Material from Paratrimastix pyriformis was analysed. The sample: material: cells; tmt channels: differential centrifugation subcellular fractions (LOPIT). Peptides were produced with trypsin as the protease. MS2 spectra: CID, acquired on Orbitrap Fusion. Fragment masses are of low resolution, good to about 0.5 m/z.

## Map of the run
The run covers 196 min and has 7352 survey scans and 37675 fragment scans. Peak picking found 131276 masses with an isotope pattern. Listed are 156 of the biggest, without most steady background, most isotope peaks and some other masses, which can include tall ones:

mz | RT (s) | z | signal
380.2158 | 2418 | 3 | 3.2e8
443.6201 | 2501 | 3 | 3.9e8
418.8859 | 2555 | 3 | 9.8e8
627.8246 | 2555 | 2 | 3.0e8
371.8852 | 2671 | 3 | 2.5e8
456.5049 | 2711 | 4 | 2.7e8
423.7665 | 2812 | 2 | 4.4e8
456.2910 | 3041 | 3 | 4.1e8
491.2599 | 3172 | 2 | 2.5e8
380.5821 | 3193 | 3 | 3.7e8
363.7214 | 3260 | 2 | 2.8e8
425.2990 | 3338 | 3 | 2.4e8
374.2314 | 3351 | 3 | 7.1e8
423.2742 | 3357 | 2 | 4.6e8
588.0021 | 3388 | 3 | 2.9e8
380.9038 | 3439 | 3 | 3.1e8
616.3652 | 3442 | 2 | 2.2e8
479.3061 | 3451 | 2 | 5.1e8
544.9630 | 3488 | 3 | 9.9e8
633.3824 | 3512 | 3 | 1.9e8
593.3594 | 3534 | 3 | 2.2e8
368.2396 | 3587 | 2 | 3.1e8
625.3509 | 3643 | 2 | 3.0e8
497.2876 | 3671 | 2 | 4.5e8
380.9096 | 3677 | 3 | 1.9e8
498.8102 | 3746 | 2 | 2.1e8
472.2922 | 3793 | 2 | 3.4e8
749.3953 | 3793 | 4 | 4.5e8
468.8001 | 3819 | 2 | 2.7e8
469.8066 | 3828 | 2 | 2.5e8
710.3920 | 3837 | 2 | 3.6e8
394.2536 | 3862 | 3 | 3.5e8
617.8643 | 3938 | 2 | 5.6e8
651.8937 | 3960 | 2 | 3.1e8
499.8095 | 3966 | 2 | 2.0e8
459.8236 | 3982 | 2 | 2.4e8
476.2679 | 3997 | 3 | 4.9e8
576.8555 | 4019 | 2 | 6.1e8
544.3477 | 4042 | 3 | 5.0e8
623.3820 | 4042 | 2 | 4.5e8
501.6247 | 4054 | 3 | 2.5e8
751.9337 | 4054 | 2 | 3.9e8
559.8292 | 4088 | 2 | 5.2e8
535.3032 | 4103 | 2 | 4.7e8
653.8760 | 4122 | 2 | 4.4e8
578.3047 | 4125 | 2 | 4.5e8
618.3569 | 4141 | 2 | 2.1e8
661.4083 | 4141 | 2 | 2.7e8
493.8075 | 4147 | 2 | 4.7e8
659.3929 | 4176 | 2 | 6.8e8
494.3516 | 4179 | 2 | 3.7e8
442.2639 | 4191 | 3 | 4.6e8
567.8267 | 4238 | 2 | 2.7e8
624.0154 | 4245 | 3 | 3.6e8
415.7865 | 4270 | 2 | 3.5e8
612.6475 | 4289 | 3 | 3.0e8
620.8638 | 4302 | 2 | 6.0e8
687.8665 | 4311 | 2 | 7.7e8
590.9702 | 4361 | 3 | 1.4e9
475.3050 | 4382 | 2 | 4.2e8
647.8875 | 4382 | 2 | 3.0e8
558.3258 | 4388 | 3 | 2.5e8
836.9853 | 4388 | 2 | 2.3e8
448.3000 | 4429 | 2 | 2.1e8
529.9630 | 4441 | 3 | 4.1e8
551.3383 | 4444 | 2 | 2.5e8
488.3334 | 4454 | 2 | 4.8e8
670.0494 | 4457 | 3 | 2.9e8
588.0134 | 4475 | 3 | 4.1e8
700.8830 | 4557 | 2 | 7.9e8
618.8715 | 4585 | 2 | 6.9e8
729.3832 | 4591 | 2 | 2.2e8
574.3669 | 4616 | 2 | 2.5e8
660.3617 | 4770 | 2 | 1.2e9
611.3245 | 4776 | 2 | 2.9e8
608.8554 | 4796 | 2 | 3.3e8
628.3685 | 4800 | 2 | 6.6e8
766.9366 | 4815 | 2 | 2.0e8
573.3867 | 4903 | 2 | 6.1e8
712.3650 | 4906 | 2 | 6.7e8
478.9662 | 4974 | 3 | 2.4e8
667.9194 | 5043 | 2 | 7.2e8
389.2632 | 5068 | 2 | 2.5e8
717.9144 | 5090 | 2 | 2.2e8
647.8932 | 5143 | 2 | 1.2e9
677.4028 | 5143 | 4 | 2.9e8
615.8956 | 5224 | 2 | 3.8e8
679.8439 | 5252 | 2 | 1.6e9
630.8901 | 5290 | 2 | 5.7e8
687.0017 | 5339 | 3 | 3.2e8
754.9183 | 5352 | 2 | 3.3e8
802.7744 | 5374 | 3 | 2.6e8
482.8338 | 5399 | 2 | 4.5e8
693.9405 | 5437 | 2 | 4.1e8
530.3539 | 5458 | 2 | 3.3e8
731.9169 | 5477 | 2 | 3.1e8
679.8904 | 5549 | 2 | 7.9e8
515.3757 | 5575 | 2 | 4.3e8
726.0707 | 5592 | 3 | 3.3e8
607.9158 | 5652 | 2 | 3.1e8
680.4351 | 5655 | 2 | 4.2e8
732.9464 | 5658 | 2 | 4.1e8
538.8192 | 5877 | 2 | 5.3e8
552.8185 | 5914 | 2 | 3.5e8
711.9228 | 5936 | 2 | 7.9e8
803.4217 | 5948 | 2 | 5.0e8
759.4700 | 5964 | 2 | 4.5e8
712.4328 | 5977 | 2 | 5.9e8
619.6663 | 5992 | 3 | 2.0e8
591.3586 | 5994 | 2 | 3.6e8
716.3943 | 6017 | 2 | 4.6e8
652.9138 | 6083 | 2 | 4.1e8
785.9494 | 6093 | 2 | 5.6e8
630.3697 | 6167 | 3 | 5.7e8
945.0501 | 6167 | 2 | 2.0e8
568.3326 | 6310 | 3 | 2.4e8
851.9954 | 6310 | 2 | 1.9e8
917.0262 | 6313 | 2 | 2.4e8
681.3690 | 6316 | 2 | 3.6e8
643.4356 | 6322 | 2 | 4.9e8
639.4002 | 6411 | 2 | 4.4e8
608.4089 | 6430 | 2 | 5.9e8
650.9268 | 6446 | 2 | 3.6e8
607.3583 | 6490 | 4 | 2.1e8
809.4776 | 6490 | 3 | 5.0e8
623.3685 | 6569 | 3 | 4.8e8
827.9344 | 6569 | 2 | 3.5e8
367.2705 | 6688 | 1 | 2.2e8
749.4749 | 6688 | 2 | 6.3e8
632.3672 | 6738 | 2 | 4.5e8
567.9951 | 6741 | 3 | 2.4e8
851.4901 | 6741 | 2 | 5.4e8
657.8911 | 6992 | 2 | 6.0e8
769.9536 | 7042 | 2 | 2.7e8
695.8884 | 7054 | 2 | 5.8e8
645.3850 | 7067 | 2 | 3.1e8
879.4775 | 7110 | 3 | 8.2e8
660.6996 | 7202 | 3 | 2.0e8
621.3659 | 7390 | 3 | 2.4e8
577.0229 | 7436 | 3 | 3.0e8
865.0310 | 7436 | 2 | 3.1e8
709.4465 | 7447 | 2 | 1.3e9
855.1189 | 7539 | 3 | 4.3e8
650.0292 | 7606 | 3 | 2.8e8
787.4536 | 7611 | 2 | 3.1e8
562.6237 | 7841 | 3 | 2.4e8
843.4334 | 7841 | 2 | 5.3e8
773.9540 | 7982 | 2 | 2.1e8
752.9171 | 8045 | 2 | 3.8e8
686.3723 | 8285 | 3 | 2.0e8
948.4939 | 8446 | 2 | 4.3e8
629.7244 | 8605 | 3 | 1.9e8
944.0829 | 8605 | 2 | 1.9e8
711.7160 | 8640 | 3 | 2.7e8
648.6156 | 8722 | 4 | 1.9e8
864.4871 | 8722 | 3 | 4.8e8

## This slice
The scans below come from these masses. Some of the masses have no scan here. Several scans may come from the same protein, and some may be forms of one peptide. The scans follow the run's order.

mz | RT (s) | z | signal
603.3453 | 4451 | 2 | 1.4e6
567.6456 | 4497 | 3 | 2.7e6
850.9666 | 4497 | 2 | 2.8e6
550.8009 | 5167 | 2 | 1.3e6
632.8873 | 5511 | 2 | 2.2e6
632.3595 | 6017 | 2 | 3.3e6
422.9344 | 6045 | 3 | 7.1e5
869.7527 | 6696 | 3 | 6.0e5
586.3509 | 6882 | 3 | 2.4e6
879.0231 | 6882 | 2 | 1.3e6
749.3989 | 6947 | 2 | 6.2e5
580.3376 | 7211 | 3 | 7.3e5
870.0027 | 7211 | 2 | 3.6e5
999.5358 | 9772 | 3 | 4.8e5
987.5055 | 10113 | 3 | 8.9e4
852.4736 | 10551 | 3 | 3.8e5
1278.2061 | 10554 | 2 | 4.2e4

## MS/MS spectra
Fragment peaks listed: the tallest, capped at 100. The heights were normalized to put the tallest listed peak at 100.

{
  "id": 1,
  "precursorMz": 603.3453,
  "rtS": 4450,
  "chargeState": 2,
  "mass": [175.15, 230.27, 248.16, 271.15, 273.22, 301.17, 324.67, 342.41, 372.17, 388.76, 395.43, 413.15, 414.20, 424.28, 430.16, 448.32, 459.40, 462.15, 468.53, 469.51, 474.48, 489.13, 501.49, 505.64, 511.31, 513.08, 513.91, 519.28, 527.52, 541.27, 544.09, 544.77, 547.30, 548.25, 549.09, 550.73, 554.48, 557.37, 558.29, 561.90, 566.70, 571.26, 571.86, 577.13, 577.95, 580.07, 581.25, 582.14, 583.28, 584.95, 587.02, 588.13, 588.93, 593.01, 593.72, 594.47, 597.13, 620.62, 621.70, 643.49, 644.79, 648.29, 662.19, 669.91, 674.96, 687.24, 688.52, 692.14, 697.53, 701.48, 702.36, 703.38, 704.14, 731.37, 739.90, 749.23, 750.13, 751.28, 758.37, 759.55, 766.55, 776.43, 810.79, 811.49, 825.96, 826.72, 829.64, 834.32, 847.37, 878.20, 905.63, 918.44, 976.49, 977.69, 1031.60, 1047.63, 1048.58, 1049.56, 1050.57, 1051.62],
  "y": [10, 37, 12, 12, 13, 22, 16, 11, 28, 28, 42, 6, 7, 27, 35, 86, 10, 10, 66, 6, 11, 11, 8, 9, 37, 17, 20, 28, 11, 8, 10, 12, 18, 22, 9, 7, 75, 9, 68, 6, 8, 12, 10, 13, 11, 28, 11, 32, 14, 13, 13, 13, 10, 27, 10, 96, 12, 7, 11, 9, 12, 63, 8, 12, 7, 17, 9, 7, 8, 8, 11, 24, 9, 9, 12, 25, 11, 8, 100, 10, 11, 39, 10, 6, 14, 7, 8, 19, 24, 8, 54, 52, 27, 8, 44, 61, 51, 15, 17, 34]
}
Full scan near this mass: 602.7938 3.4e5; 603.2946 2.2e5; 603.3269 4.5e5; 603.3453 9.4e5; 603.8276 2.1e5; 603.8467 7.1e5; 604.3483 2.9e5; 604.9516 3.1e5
Candidate: (+229.16)-AAFEQAALR, 99%
Protein: Polymorphic outer membrane protein (PAPYR_6115, A0ABQ8UFY3)
Peaks accounted for: {"y_1": 175.15, "y_2-NH3": 271.15, "a_1": 273.22, "b_1": 301.17, "b_2": 372.17, "y_4-NH3": 413.15, "y_4": 430.16, "b_3": 519.28, "y_5-NH3": 541.27, "y_5": 558.29, "p-H2O^2": 594.47, "b_4": 648.29, "y_6": 687.24, "b_5-H2O": 758.37, "b_5-H2O M+1": 759.55, "b_5": 776.43, "y_7": 834.32, "b_6": 847.37, "y_8": 905.63, "b_7": 918.44, "b_8": 1031.60}

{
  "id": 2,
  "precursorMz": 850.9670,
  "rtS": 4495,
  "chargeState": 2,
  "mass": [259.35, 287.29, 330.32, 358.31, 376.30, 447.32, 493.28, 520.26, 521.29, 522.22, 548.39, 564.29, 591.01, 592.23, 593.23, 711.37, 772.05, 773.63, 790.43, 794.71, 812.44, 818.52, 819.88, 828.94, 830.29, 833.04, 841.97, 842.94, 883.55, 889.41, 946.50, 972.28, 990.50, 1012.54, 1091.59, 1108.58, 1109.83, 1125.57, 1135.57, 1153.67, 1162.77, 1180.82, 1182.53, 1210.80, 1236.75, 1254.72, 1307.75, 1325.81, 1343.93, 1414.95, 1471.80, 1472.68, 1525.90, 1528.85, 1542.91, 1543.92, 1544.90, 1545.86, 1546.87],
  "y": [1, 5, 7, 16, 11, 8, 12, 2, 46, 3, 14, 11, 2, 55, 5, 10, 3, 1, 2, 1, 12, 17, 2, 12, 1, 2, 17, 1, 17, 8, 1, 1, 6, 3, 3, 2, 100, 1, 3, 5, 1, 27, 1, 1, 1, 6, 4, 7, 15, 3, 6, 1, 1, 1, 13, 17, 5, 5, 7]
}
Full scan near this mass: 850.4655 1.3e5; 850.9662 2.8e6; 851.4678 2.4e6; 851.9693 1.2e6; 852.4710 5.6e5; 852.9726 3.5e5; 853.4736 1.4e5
Candidate: (+229.16)-GAYAPEATYTAK(+229.16), 99%
Protein: Beta-hexosaminidase (PAPYR_6630, A0ABQ8UEY4)
Peaks accounted for: {"b_1": 287.29, "a_2": 330.32, "b_2": 358.31, "y_1": 376.30, "y_2": 447.32, "a_3": 493.28, "b_3": 521.29, "b_3 M+1": 522.22, "y_3": 548.39, "a_4": 564.29, "y_9^2": 591.01, "b_4": 592.23, "b_4 M+1": 593.23, "y_4": 711.37, "a_6": 790.43, "y_5": 812.44, "b_6": 818.52, "p-H2O^2": 841.97, "y_6": 883.55, "b_7": 889.41, "b_8": 990.50, "y_7": 1012.54, "y_8-H2O": 1091.59, "y_8": 1109.83, "b_9-H2O": 1135.57, "b_9": 1153.67, "y_9": 1180.82, "b_10": 1254.72, "b_11-H2O": 1307.75, "y_10": 1343.93, "y_11": 1414.95}

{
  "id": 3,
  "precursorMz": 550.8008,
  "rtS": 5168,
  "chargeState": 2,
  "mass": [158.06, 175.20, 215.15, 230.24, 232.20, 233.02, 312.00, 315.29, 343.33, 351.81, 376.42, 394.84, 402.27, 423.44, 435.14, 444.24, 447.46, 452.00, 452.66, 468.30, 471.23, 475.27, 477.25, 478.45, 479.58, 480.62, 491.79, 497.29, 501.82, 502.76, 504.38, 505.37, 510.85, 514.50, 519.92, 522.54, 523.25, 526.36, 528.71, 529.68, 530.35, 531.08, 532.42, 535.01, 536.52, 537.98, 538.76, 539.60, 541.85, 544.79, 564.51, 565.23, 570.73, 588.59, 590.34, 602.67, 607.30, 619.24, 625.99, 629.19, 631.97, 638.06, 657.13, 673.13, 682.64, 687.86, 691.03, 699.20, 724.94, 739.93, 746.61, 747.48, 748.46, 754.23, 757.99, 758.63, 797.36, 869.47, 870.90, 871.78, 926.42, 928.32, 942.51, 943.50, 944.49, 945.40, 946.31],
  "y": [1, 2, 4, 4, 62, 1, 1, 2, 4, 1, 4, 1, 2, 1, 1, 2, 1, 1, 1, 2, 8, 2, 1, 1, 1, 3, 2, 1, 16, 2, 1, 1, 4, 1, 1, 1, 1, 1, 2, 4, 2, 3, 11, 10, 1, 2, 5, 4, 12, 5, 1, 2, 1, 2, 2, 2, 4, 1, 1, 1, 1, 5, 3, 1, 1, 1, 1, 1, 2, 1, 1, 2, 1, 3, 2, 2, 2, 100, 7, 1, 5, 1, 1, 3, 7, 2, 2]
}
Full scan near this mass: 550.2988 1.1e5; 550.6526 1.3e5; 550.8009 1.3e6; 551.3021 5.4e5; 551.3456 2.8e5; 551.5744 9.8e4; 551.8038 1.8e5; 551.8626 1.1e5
Candidate: (+229.16)-LTYFDGR, 98%
Protein: Charged multivesicular body protein 6 (PAPYR_4089, A0ABQ8UKF6)
Peaks accounted for: {"y_1": 175.20, "y_2-NH3": 215.15, "y_2": 232.20, "b_1": 343.33, "p-H2O^2": 541.85, "b_3": 607.30, "y_5": 657.13, "b_4": 754.23, "b_5": 869.47, "b_6": 926.42}

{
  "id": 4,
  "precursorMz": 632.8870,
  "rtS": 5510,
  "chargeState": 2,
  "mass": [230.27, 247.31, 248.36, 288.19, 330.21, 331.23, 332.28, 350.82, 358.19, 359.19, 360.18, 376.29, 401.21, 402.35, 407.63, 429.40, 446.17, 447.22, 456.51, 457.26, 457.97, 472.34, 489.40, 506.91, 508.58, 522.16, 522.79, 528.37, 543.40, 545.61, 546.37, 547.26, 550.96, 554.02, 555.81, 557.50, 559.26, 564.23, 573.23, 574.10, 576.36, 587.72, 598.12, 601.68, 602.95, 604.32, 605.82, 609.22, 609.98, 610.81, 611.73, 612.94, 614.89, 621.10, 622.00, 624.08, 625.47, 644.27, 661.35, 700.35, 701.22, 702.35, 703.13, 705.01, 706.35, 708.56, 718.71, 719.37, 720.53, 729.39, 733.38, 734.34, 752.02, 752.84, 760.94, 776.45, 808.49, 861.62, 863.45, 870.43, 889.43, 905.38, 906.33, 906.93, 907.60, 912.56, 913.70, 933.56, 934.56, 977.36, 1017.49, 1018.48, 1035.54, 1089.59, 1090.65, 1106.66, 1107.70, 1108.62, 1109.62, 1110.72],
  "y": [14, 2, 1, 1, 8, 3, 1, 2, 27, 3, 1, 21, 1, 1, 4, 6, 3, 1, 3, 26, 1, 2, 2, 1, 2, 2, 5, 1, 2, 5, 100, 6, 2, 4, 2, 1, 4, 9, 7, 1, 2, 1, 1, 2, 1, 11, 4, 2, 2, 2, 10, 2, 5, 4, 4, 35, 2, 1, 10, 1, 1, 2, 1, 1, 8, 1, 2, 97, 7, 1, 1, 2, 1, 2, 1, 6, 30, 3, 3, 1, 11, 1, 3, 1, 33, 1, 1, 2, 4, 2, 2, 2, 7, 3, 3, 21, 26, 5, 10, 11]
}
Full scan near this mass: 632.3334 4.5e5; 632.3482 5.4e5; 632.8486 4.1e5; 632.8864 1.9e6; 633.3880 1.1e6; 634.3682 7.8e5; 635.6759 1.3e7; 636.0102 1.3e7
Candidate: (+229.16)-QVFDGLK(+229.16), 99%
Protein: Charged multivesicular body protein 6 (PAPYR_4089, A0ABQ8UKF6)
Peaks accounted for: {"a_1": 330.21, "b_1": 358.19, "y_1": 376.29, "a_2": 429.40, "b_2": 457.26, "y_3": 546.37, "y_3 M+1": 547.26, "a_3": 576.36, "b_3": 604.32, "p-H2O^2": 624.08, "y_4": 661.35, "b_4": 719.37, "b_4 M+1": 720.53, "b_5": 776.45, "y_5": 808.49, "b_6": 889.43, "y_6": 907.60}

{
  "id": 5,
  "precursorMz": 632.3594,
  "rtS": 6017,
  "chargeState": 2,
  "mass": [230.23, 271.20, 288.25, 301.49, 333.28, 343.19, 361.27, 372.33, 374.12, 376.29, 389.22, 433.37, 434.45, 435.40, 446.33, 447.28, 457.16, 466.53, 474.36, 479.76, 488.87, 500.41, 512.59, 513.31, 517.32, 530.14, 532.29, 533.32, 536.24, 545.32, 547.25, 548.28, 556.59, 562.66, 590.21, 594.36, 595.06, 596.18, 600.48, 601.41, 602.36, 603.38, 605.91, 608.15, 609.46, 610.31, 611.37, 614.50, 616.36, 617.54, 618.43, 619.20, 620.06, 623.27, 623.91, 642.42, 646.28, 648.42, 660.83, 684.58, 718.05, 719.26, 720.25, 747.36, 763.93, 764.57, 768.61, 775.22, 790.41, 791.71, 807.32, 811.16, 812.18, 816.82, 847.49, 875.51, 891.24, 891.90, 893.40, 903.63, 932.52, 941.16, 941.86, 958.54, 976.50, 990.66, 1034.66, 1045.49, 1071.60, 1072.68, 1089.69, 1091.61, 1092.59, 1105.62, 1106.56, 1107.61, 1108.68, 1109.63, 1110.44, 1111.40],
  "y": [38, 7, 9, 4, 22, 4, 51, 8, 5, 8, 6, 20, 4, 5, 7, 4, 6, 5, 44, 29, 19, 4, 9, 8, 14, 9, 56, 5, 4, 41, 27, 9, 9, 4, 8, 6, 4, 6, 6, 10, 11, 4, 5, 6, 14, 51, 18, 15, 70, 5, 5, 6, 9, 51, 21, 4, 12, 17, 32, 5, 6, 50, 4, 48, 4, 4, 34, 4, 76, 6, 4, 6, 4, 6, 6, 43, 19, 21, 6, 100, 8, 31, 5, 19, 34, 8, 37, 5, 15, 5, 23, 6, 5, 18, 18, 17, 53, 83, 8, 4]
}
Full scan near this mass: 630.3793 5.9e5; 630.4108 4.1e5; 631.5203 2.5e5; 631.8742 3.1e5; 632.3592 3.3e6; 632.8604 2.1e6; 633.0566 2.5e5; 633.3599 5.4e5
Candidate: (+229.16)-MLAAMQTLR, 99%
Protein: RNA helicase (PAPYR_9742, A0ABQ8U7N6)
Peaks accounted for: {"y_2-NH3": 271.20, "y_2": 288.25, "a_1": 333.28, "b_1": 361.27, "y_3": 389.22, "a_2": 446.33, "b_2": 474.36, "y_4 or a_3": 517.32, "b_3": 545.32, "b_4": 616.36, "b_4 M+1": 617.54, "p-H2O^2": 623.27, "y_5": 648.42, "y_6": 719.26, "y_6 M+1": 720.25, "b_5": 747.36, "y_7": 790.41, "a_6": 847.49, "b_6": 875.51, "y_8": 903.63, "b_7-H2O": 958.54, "b_7": 976.50, "b_8-H2O": 1071.60, "b_8": 1089.69}

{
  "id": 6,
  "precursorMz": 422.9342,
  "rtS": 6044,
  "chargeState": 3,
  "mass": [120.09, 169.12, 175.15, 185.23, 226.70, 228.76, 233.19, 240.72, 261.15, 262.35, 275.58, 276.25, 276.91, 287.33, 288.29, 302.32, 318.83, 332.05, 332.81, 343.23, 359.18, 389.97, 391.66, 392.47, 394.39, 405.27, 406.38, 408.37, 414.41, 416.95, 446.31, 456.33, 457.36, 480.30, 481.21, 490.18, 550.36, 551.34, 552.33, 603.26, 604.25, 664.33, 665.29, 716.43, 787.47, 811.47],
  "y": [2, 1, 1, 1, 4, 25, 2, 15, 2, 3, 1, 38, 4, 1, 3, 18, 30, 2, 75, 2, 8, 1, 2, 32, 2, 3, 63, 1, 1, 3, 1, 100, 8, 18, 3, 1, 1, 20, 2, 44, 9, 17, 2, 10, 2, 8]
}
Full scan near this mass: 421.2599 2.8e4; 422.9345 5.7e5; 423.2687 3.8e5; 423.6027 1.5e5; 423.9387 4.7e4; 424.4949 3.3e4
Candidate: (+229.16)-LHALFPALR, 99%
Protein: Hydrolase (PAPYR_455, A0ABQ8UVR1)
Peaks accounted for: {"y_4^2": 228.76, "b_2^2": 240.72, "b_3^2": 276.25, "y_2": 288.29, "y_5^2": 302.32, "b_4^2": 332.81, "y_3": 359.18, "y_7^2": 394.39, "b_5^2": 406.38, "p-H2O^3": 416.95, "y_4": 456.33, "y_4 M+1": 457.36, "b_2": 480.30, "b_2 M+1": 481.21, "b_3": 551.34, "b_3 M+1": 552.33, "y_5": 603.26, "y_5 M+1": 604.25, "b_4": 664.33, "b_4 M+1": 665.29, "y_6": 716.43, "y_7": 787.47, "b_5": 811.47}

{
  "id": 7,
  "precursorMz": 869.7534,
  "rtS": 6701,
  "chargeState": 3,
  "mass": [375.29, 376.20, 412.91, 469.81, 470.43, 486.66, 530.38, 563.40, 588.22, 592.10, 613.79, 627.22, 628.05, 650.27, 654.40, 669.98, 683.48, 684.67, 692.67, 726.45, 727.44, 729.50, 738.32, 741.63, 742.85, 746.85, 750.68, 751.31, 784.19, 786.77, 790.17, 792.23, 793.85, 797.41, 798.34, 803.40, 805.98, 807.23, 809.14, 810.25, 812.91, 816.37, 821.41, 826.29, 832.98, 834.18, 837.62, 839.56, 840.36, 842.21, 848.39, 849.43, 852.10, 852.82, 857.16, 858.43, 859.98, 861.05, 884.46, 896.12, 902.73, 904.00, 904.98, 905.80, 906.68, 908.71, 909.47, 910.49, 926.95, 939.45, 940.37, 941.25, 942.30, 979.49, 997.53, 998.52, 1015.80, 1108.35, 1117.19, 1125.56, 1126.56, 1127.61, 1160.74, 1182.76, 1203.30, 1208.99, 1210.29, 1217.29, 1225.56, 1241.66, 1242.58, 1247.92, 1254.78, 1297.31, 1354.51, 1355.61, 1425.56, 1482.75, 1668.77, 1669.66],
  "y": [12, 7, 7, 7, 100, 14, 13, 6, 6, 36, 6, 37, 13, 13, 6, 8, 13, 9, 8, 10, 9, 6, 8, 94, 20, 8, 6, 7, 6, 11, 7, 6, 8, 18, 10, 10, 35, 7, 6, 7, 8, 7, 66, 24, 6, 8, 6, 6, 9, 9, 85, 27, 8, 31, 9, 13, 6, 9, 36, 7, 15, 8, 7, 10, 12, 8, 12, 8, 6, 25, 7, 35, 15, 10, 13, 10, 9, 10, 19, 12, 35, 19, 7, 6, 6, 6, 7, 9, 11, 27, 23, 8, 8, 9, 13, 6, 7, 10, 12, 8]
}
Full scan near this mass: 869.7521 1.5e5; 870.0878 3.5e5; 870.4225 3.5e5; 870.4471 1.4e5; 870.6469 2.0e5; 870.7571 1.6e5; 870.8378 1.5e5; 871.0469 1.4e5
Candidate: (+229.16)-RPGAAAADWGALDEEAFC(+57.02)DSIR, 99%
Protein: Hydrolase (PAPYR_455, A0ABQ8UVR1)
Peaks accounted for: {"y_3": 375.29, "b_7^2": 412.91, "b_8^2": 470.43, "b_9^2": 563.40, "b_10^2": 592.10, "b_11^2": 627.22, "y_5": 650.27, "b_13^2": 741.63, "y_6": 797.41, "y_6 M+1": 798.34, "b_14^2": 805.98, "b_16^2": 905.80, "b_8": 939.45, "b_8 M+1": 940.37, "b_17^2 or y_8-H2O": 979.49, "y_8": 997.53, "y_8 M+1": 998.52, "b_19^2": 1117.19, "b_9": 1125.56, "y_9": 1126.56, "y_9 M+1": 1127.61, "b_20^2": 1160.74, "b_10": 1182.76, "b_21^2": 1217.29, "y_10": 1241.66, "y_10 M+1": 1242.58, "y_11": 1354.51, "y_11 M+1": 1355.61, "y_12": 1425.56, "y_13": 1482.75, "y_14": 1668.77, "y_14 M+1": 1669.66}

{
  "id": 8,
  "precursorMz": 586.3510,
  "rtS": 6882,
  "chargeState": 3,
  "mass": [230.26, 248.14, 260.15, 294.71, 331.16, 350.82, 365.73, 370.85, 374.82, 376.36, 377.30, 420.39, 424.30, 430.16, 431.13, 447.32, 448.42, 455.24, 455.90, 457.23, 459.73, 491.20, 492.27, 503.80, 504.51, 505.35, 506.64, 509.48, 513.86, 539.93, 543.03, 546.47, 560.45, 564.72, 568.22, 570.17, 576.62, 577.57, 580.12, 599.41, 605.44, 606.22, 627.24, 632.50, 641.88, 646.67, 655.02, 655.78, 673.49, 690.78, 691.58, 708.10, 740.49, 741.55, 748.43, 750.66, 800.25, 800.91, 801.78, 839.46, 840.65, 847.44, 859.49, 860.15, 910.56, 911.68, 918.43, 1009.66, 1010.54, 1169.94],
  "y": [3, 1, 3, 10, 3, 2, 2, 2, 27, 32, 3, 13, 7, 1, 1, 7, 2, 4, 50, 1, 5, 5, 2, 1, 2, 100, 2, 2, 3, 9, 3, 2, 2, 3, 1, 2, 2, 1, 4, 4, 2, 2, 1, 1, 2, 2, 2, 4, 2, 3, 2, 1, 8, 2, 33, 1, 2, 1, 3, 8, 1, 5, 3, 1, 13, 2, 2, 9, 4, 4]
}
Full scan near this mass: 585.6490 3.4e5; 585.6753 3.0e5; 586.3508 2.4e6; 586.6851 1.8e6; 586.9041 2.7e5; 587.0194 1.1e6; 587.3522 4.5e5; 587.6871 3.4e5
Candidate: (+229.16)-AVIGGLVAVC(+57.02)PDK(+229.16), 99%
Protein: Beta-hexosaminidase (PAPYR_6630, A0ABQ8UEY4)
Peaks accounted for: {"y_3^2": 294.71, "y_4^2": 374.82, "y_1": 376.36, "y_1 M+1": 377.30, "b_7^2": 420.39, "y_5^2": 424.30, "b_8^2": 455.90, "y_6^2": 459.73, "y_2": 491.20, "y_2 M+1": 492.27, "b_9^2": 505.35, "a_5": 599.41, "b_6": 740.49, "b_6 M+1": 741.55, "y_4": 748.43, "b_7": 839.46, "b_7 M+1": 840.65, "y_5": 847.44, "b_8": 910.56, "b_8 M+1": 911.68, "y_6": 918.43, "b_9": 1009.66, "b_9 M+1": 1010.54}

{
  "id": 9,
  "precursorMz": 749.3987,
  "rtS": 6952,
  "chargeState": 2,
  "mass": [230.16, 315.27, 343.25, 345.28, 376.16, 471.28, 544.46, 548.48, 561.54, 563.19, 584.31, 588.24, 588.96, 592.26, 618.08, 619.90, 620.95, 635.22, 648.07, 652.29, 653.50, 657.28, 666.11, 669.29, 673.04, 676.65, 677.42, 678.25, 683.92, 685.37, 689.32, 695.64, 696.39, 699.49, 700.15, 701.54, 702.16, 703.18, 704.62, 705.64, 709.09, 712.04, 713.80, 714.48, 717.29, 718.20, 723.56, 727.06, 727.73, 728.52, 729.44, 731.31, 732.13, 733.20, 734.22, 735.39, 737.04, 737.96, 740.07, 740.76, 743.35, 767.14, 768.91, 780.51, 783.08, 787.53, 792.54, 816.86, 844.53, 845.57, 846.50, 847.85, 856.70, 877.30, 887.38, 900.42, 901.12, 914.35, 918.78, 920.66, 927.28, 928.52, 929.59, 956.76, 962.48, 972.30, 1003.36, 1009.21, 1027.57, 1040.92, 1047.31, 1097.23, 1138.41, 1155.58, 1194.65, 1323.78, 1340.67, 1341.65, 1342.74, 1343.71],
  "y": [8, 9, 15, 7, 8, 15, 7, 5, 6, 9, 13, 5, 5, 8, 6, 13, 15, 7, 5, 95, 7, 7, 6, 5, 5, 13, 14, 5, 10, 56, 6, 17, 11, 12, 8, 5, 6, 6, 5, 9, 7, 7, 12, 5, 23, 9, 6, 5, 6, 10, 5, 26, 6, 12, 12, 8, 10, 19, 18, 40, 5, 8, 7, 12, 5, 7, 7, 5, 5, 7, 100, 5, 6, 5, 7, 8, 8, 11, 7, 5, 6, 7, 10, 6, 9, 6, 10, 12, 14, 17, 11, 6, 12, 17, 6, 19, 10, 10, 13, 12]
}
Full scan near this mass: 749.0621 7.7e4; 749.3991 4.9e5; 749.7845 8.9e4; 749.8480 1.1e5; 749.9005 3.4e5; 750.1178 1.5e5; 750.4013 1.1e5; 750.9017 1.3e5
Candidate: (+229.16)-IQLFDSNFER, 99%
Protein: PCI domain protein (PAPYR_10634, A0ABQ8U5I9)
Peaks accounted for: {"a_1": 315.27, "b_1": 343.25, "b_2": 471.28, "b_3": 584.31, "y_5-NH3": 635.22, "y_5": 652.29, "b_4-NH3": 714.48, "b_4": 731.31, "b_4 M+1": 732.13, "p-H2O^2": 740.76, "b_5": 846.50, "y_7": 914.35, "y_8": 1027.57, "y_9": 1155.58, "b_8": 1194.65, "b_9": 1323.78}

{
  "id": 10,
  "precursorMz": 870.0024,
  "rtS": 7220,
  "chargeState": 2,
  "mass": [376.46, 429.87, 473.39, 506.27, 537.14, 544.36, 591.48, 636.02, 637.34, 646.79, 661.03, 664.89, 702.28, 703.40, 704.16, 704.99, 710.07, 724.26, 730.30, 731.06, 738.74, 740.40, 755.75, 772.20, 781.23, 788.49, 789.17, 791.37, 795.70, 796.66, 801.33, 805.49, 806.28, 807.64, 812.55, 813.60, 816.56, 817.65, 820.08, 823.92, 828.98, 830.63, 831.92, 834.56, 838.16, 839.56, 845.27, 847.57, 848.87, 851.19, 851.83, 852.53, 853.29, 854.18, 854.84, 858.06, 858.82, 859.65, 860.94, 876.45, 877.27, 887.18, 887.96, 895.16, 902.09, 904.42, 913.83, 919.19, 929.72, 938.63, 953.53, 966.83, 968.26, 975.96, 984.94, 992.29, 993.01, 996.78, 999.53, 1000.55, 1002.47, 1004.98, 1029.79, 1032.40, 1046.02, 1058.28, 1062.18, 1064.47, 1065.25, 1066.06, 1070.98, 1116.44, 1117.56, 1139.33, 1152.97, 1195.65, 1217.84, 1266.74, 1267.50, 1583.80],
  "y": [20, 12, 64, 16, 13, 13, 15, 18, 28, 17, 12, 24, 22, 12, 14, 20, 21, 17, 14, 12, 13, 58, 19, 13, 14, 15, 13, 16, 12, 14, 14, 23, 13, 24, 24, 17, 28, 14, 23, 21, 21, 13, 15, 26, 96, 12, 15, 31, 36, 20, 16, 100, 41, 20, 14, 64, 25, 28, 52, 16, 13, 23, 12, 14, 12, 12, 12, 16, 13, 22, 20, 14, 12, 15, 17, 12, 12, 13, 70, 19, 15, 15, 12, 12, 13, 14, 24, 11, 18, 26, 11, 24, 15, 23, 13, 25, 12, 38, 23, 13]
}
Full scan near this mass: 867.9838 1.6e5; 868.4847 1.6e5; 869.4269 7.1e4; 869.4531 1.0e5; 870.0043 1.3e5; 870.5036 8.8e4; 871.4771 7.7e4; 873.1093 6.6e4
Candidate: (+229.16)-YLMSQFPVAPK(+229.16), 99%
Protein: PCI domain protein (PAPYR_10634, A0ABQ8U5I9)
Peaks accounted for: {"y_1": 376.46, "y_2": 473.39, "b_2": 506.27, "y_3": 544.36, "b_3": 637.34, "b_4": 724.26, "y_5": 740.40, "b_5": 852.53, "p-H2O^2": 860.94, "b_6": 999.53, "b_6 M+1": 1000.55, "b_8": 1195.65, "b_9": 1266.74}

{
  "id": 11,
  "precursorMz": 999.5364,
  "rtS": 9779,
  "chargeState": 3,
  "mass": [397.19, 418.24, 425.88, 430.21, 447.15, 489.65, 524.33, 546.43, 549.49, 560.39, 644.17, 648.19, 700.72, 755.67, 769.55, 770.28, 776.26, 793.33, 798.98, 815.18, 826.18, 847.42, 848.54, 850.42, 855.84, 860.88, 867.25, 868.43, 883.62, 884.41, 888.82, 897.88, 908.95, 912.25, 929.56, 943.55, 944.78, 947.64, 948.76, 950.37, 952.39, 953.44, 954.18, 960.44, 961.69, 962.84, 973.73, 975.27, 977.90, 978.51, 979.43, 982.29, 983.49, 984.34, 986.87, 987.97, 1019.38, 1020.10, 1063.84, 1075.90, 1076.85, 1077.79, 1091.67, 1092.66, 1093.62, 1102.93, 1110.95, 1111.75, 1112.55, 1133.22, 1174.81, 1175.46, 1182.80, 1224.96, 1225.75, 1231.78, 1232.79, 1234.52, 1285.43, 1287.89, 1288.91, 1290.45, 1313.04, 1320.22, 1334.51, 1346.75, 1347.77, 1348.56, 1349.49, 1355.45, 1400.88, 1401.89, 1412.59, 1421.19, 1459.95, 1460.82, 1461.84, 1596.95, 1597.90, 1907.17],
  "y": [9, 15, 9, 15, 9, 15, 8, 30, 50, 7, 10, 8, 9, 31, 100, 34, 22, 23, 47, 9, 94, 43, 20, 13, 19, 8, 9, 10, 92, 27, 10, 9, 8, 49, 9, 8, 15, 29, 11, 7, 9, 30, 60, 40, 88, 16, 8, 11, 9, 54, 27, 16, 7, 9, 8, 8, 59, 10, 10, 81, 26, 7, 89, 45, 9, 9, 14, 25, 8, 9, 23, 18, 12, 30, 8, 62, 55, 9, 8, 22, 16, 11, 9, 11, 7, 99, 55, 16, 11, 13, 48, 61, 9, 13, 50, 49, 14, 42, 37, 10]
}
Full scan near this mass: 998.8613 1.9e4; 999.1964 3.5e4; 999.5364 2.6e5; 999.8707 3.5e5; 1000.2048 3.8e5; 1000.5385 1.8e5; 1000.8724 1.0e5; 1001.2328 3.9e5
Candidate: (+229.16)-STMPFGQLPVLHIDGVDIAQSMAALR, 99%
Protein: Charged multivesicular body protein 6 (PAPYR_4089, A0ABQ8UKF6)
Peaks accounted for: {"b_2": 418.24, "y_4": 430.21, "b_3": 549.49, "y_6": 648.19, "b_12^2": 769.55, "b_5": 793.33, "y_15^2": 798.98, "b_13^2": 826.18, "y_8": 847.42, "y_8 M+1": 848.54, "b_6": 850.42, "y_16^2": 855.84, "y_24^3": 860.88, "b_14^2": 883.62, "b_15^2": 912.25, "y_9-NH3": 943.55, "y_18-H2O^2": 944.78, "y_18^2": 953.44, "y_9": 960.44, "b_16^2": 961.69, "b_7": 978.51, "b_7 M+1": 979.43, "b_17^2": 1019.38, "b_18^2": 1075.90, "b_8": 1091.67, "b_8 M+1": 1092.66, "y_21^2": 1102.93, "y_11": 1174.81, "b_20^2": 1175.46, "y_23^2": 1224.96, "y_12": 1231.78, "y_12 M+1": 1232.79, "b_10": 1287.89, "b_10 M+1": 1288.91, "y_24^2": 1290.45, "y_13": 1346.75, "y_13 M+1": 1347.77, "b_24^2": 1355.45, "b_11": 1400.88, "y_14": 1459.95, "y_14 M+1": 1460.82, "y_15": 1596.95, "y_15 M+1": 1597.90}

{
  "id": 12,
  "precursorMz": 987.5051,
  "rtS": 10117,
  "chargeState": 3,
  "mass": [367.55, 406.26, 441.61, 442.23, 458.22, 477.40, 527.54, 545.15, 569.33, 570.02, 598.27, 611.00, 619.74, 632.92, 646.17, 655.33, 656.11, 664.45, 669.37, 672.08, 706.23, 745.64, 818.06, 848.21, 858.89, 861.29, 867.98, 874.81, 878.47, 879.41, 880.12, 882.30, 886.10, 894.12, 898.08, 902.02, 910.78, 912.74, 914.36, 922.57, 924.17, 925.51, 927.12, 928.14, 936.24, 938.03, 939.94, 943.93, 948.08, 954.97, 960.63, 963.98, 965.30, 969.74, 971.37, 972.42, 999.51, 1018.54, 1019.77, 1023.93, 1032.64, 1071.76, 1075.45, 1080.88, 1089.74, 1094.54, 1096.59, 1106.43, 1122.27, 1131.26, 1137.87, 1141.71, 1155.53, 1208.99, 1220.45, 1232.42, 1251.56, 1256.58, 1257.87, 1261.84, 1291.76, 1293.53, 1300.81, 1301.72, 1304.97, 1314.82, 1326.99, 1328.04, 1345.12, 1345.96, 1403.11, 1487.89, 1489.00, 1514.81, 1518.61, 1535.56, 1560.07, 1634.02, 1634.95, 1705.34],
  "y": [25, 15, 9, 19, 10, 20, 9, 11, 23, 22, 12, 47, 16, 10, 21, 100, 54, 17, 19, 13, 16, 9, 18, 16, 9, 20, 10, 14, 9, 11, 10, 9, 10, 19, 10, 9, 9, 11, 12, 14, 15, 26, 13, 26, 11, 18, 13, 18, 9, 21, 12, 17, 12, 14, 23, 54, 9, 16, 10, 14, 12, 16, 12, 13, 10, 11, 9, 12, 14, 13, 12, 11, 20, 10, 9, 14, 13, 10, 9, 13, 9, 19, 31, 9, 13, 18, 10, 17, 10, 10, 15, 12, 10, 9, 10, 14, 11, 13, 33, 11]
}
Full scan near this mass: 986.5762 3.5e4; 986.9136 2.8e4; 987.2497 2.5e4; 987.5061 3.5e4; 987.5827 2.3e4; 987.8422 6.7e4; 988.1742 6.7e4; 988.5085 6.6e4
Candidate: (+229.16)-AEPAAAAAATTTAPWFNAPTNPAGFTTL, 90%
Protein: Uncharacterized protein (PAPYR_10345, A0ABQ8U8S4)
Peaks accounted for: {"b_4": 598.27, "b_5": 669.37, "y_7": 706.23, "b_16^2": 879.41, "b_18^2": 972.42, "y_10": 1018.54, "y_11": 1089.74, "b_11": 1155.53, "b_12": 1256.58}

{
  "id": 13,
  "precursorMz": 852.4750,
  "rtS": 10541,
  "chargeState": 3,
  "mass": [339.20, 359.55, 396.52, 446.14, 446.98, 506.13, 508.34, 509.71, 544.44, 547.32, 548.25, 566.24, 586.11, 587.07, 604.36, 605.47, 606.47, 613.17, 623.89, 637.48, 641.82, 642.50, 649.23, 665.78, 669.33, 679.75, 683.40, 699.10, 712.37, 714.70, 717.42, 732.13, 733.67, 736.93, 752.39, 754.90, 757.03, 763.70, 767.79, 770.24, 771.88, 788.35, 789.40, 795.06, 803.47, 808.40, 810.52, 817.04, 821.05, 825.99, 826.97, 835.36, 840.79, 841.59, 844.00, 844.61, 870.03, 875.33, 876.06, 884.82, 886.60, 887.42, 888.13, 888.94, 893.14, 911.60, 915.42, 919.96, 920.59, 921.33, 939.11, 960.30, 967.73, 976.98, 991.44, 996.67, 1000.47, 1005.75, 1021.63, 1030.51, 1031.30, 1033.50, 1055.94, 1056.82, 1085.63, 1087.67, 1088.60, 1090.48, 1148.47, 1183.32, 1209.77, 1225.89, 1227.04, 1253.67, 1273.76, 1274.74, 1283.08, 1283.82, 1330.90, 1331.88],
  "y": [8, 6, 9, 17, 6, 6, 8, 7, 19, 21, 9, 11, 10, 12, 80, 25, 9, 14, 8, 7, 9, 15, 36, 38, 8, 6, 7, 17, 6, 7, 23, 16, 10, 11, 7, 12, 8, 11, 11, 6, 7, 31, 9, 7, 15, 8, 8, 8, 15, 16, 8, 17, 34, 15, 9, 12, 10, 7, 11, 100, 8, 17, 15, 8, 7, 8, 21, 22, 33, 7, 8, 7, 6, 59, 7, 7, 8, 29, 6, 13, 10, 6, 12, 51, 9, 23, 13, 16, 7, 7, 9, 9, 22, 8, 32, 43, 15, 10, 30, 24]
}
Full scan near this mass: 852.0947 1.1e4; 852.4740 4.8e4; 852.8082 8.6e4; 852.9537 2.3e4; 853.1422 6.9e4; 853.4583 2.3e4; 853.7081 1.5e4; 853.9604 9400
Candidate: (+229.16)-TDLTALADGWGPLQVALGTSALR, 99%
Protein: Hydrolase (PAPYR_455, A0ABQ8UVR1)
Peaks accounted for: {"b_2 or y_4": 446.14, "y_10^2": 508.34, "y_5": 547.32, "y_5 M+1": 548.25, "y_6": 604.36, "y_6 M+1": 605.47, "y_13^2": 641.82, "b_11^2": 665.78, "y_7": 717.42, "y_15^2": 763.70, "y_8": 788.35, "y_8 M+1": 789.40, "y_16^2": 821.05, "b_14-H2O^2": 825.99, "b_6": 844.61, "b_15^2": 884.82, "y_9": 887.42, "b_7": 915.42, "b_16^2": 919.96, "b_17^2": 976.98, "b_8": 1030.51, "y_21^2 or b_19^2": 1055.94, "b_9": 1087.67, "b_9 M+1": 1088.60, "y_12": 1225.89, "b_10": 1273.76, "b_11": 1330.90, "b_11 M+1": 1331.88}

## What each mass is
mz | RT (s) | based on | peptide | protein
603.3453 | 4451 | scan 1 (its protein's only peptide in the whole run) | (+229.16)-AAFEQAALR | Polymorphic outer membrane protein (A0ABQ8UFY3) (rests on one peptide)
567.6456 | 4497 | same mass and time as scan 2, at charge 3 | (+229.16)-GAYAPEATYTAK(+229.16) | Beta-hexosaminidase (A0ABQ8UEY4)
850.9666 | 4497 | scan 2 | (+229.16)-GAYAPEATYTAK(+229.16) | Beta-hexosaminidase (A0ABQ8UEY4)
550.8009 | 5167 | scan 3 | (+229.16)-LTYFDGR | Charged multivesicular body protein 6 (A0ABQ8UKF6)
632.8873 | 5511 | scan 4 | (+229.16)-QVFDGLK(+229.16) | Charged multivesicular body protein 6 (A0ABQ8UKF6)
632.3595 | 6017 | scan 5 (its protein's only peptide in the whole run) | (+229.16)-MLAAMQTLR | RNA helicase (A0ABQ8U7N6) (rests on one peptide)
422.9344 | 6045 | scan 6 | (+229.16)-LHALFPALR | Hydrolase (A0ABQ8UVR1)
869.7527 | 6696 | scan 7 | (+229.16)-RPGAAAADWGALDEEAFC(+57.02)DSIR | Hydrolase (A0ABQ8UVR1)
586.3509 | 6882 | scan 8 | (+229.16)-AVIGGLVAVC(+57.02)PDK(+229.16) | Beta-hexosaminidase (A0ABQ8UEY4)
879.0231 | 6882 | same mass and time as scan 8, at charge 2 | (+229.16)-AVIGGLVAVC(+57.02)PDK(+229.16) | Beta-hexosaminidase (A0ABQ8UEY4)
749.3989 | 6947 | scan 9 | (+229.16)-IQLFDSNFER | PCI domain protein (A0ABQ8U5I9)
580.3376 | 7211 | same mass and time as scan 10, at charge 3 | (+229.16)-YLMSQFPVAPK(+229.16) | PCI domain protein (A0ABQ8U5I9)
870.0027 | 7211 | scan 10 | (+229.16)-YLMSQFPVAPK(+229.16) | PCI domain protein (A0ABQ8U5I9)
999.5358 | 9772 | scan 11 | (+229.16)-STMPFGQLPVLHIDGVDIAQSMAALR | Charged multivesicular body protein 6 (A0ABQ8UKF6)
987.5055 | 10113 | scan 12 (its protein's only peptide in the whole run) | (+229.16)-AEPAAAAAATTTAPWFNAPTNPAGFTTL | Uncharacterized protein (A0ABQ8U8S4) (rests on one peptide)
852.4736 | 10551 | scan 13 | (+229.16)-TDLTALADGWGPLQVALGTSALR | Hydrolase (A0ABQ8UVR1)
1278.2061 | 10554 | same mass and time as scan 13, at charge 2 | (+229.16)-TDLTALADGWGPLQVALGTSALR | Hydrolase (A0ABQ8UVR1)

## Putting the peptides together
- Scans 2 and 8: 2 peptides of Beta-hexosaminidase (PAPYR_6630, A0ABQ8UEY4). These scans cover residues 213-224 and 289-301 of its 518 residues.
- Scans 3, 4 and 11: 3 peptides of Charged multivesicular body protein 6 (PAPYR_4089, A0ABQ8UKF6). These scans cover residues 7-13, 45-70 and 289-295 of its 409 residues.
- Scans 6, 7 and 13: 3 peptides of Hydrolase (PAPYR_455, A0ABQ8UVR1). These scans cover residues 258-280, 401-422 and 709-717 of its 1192 residues.
- Scans 9 and 10: 2 peptides of PCI domain protein (PAPYR_10634, A0ABQ8U5I9). These scans cover residues 136-146 and 199-208 of its 403 residues.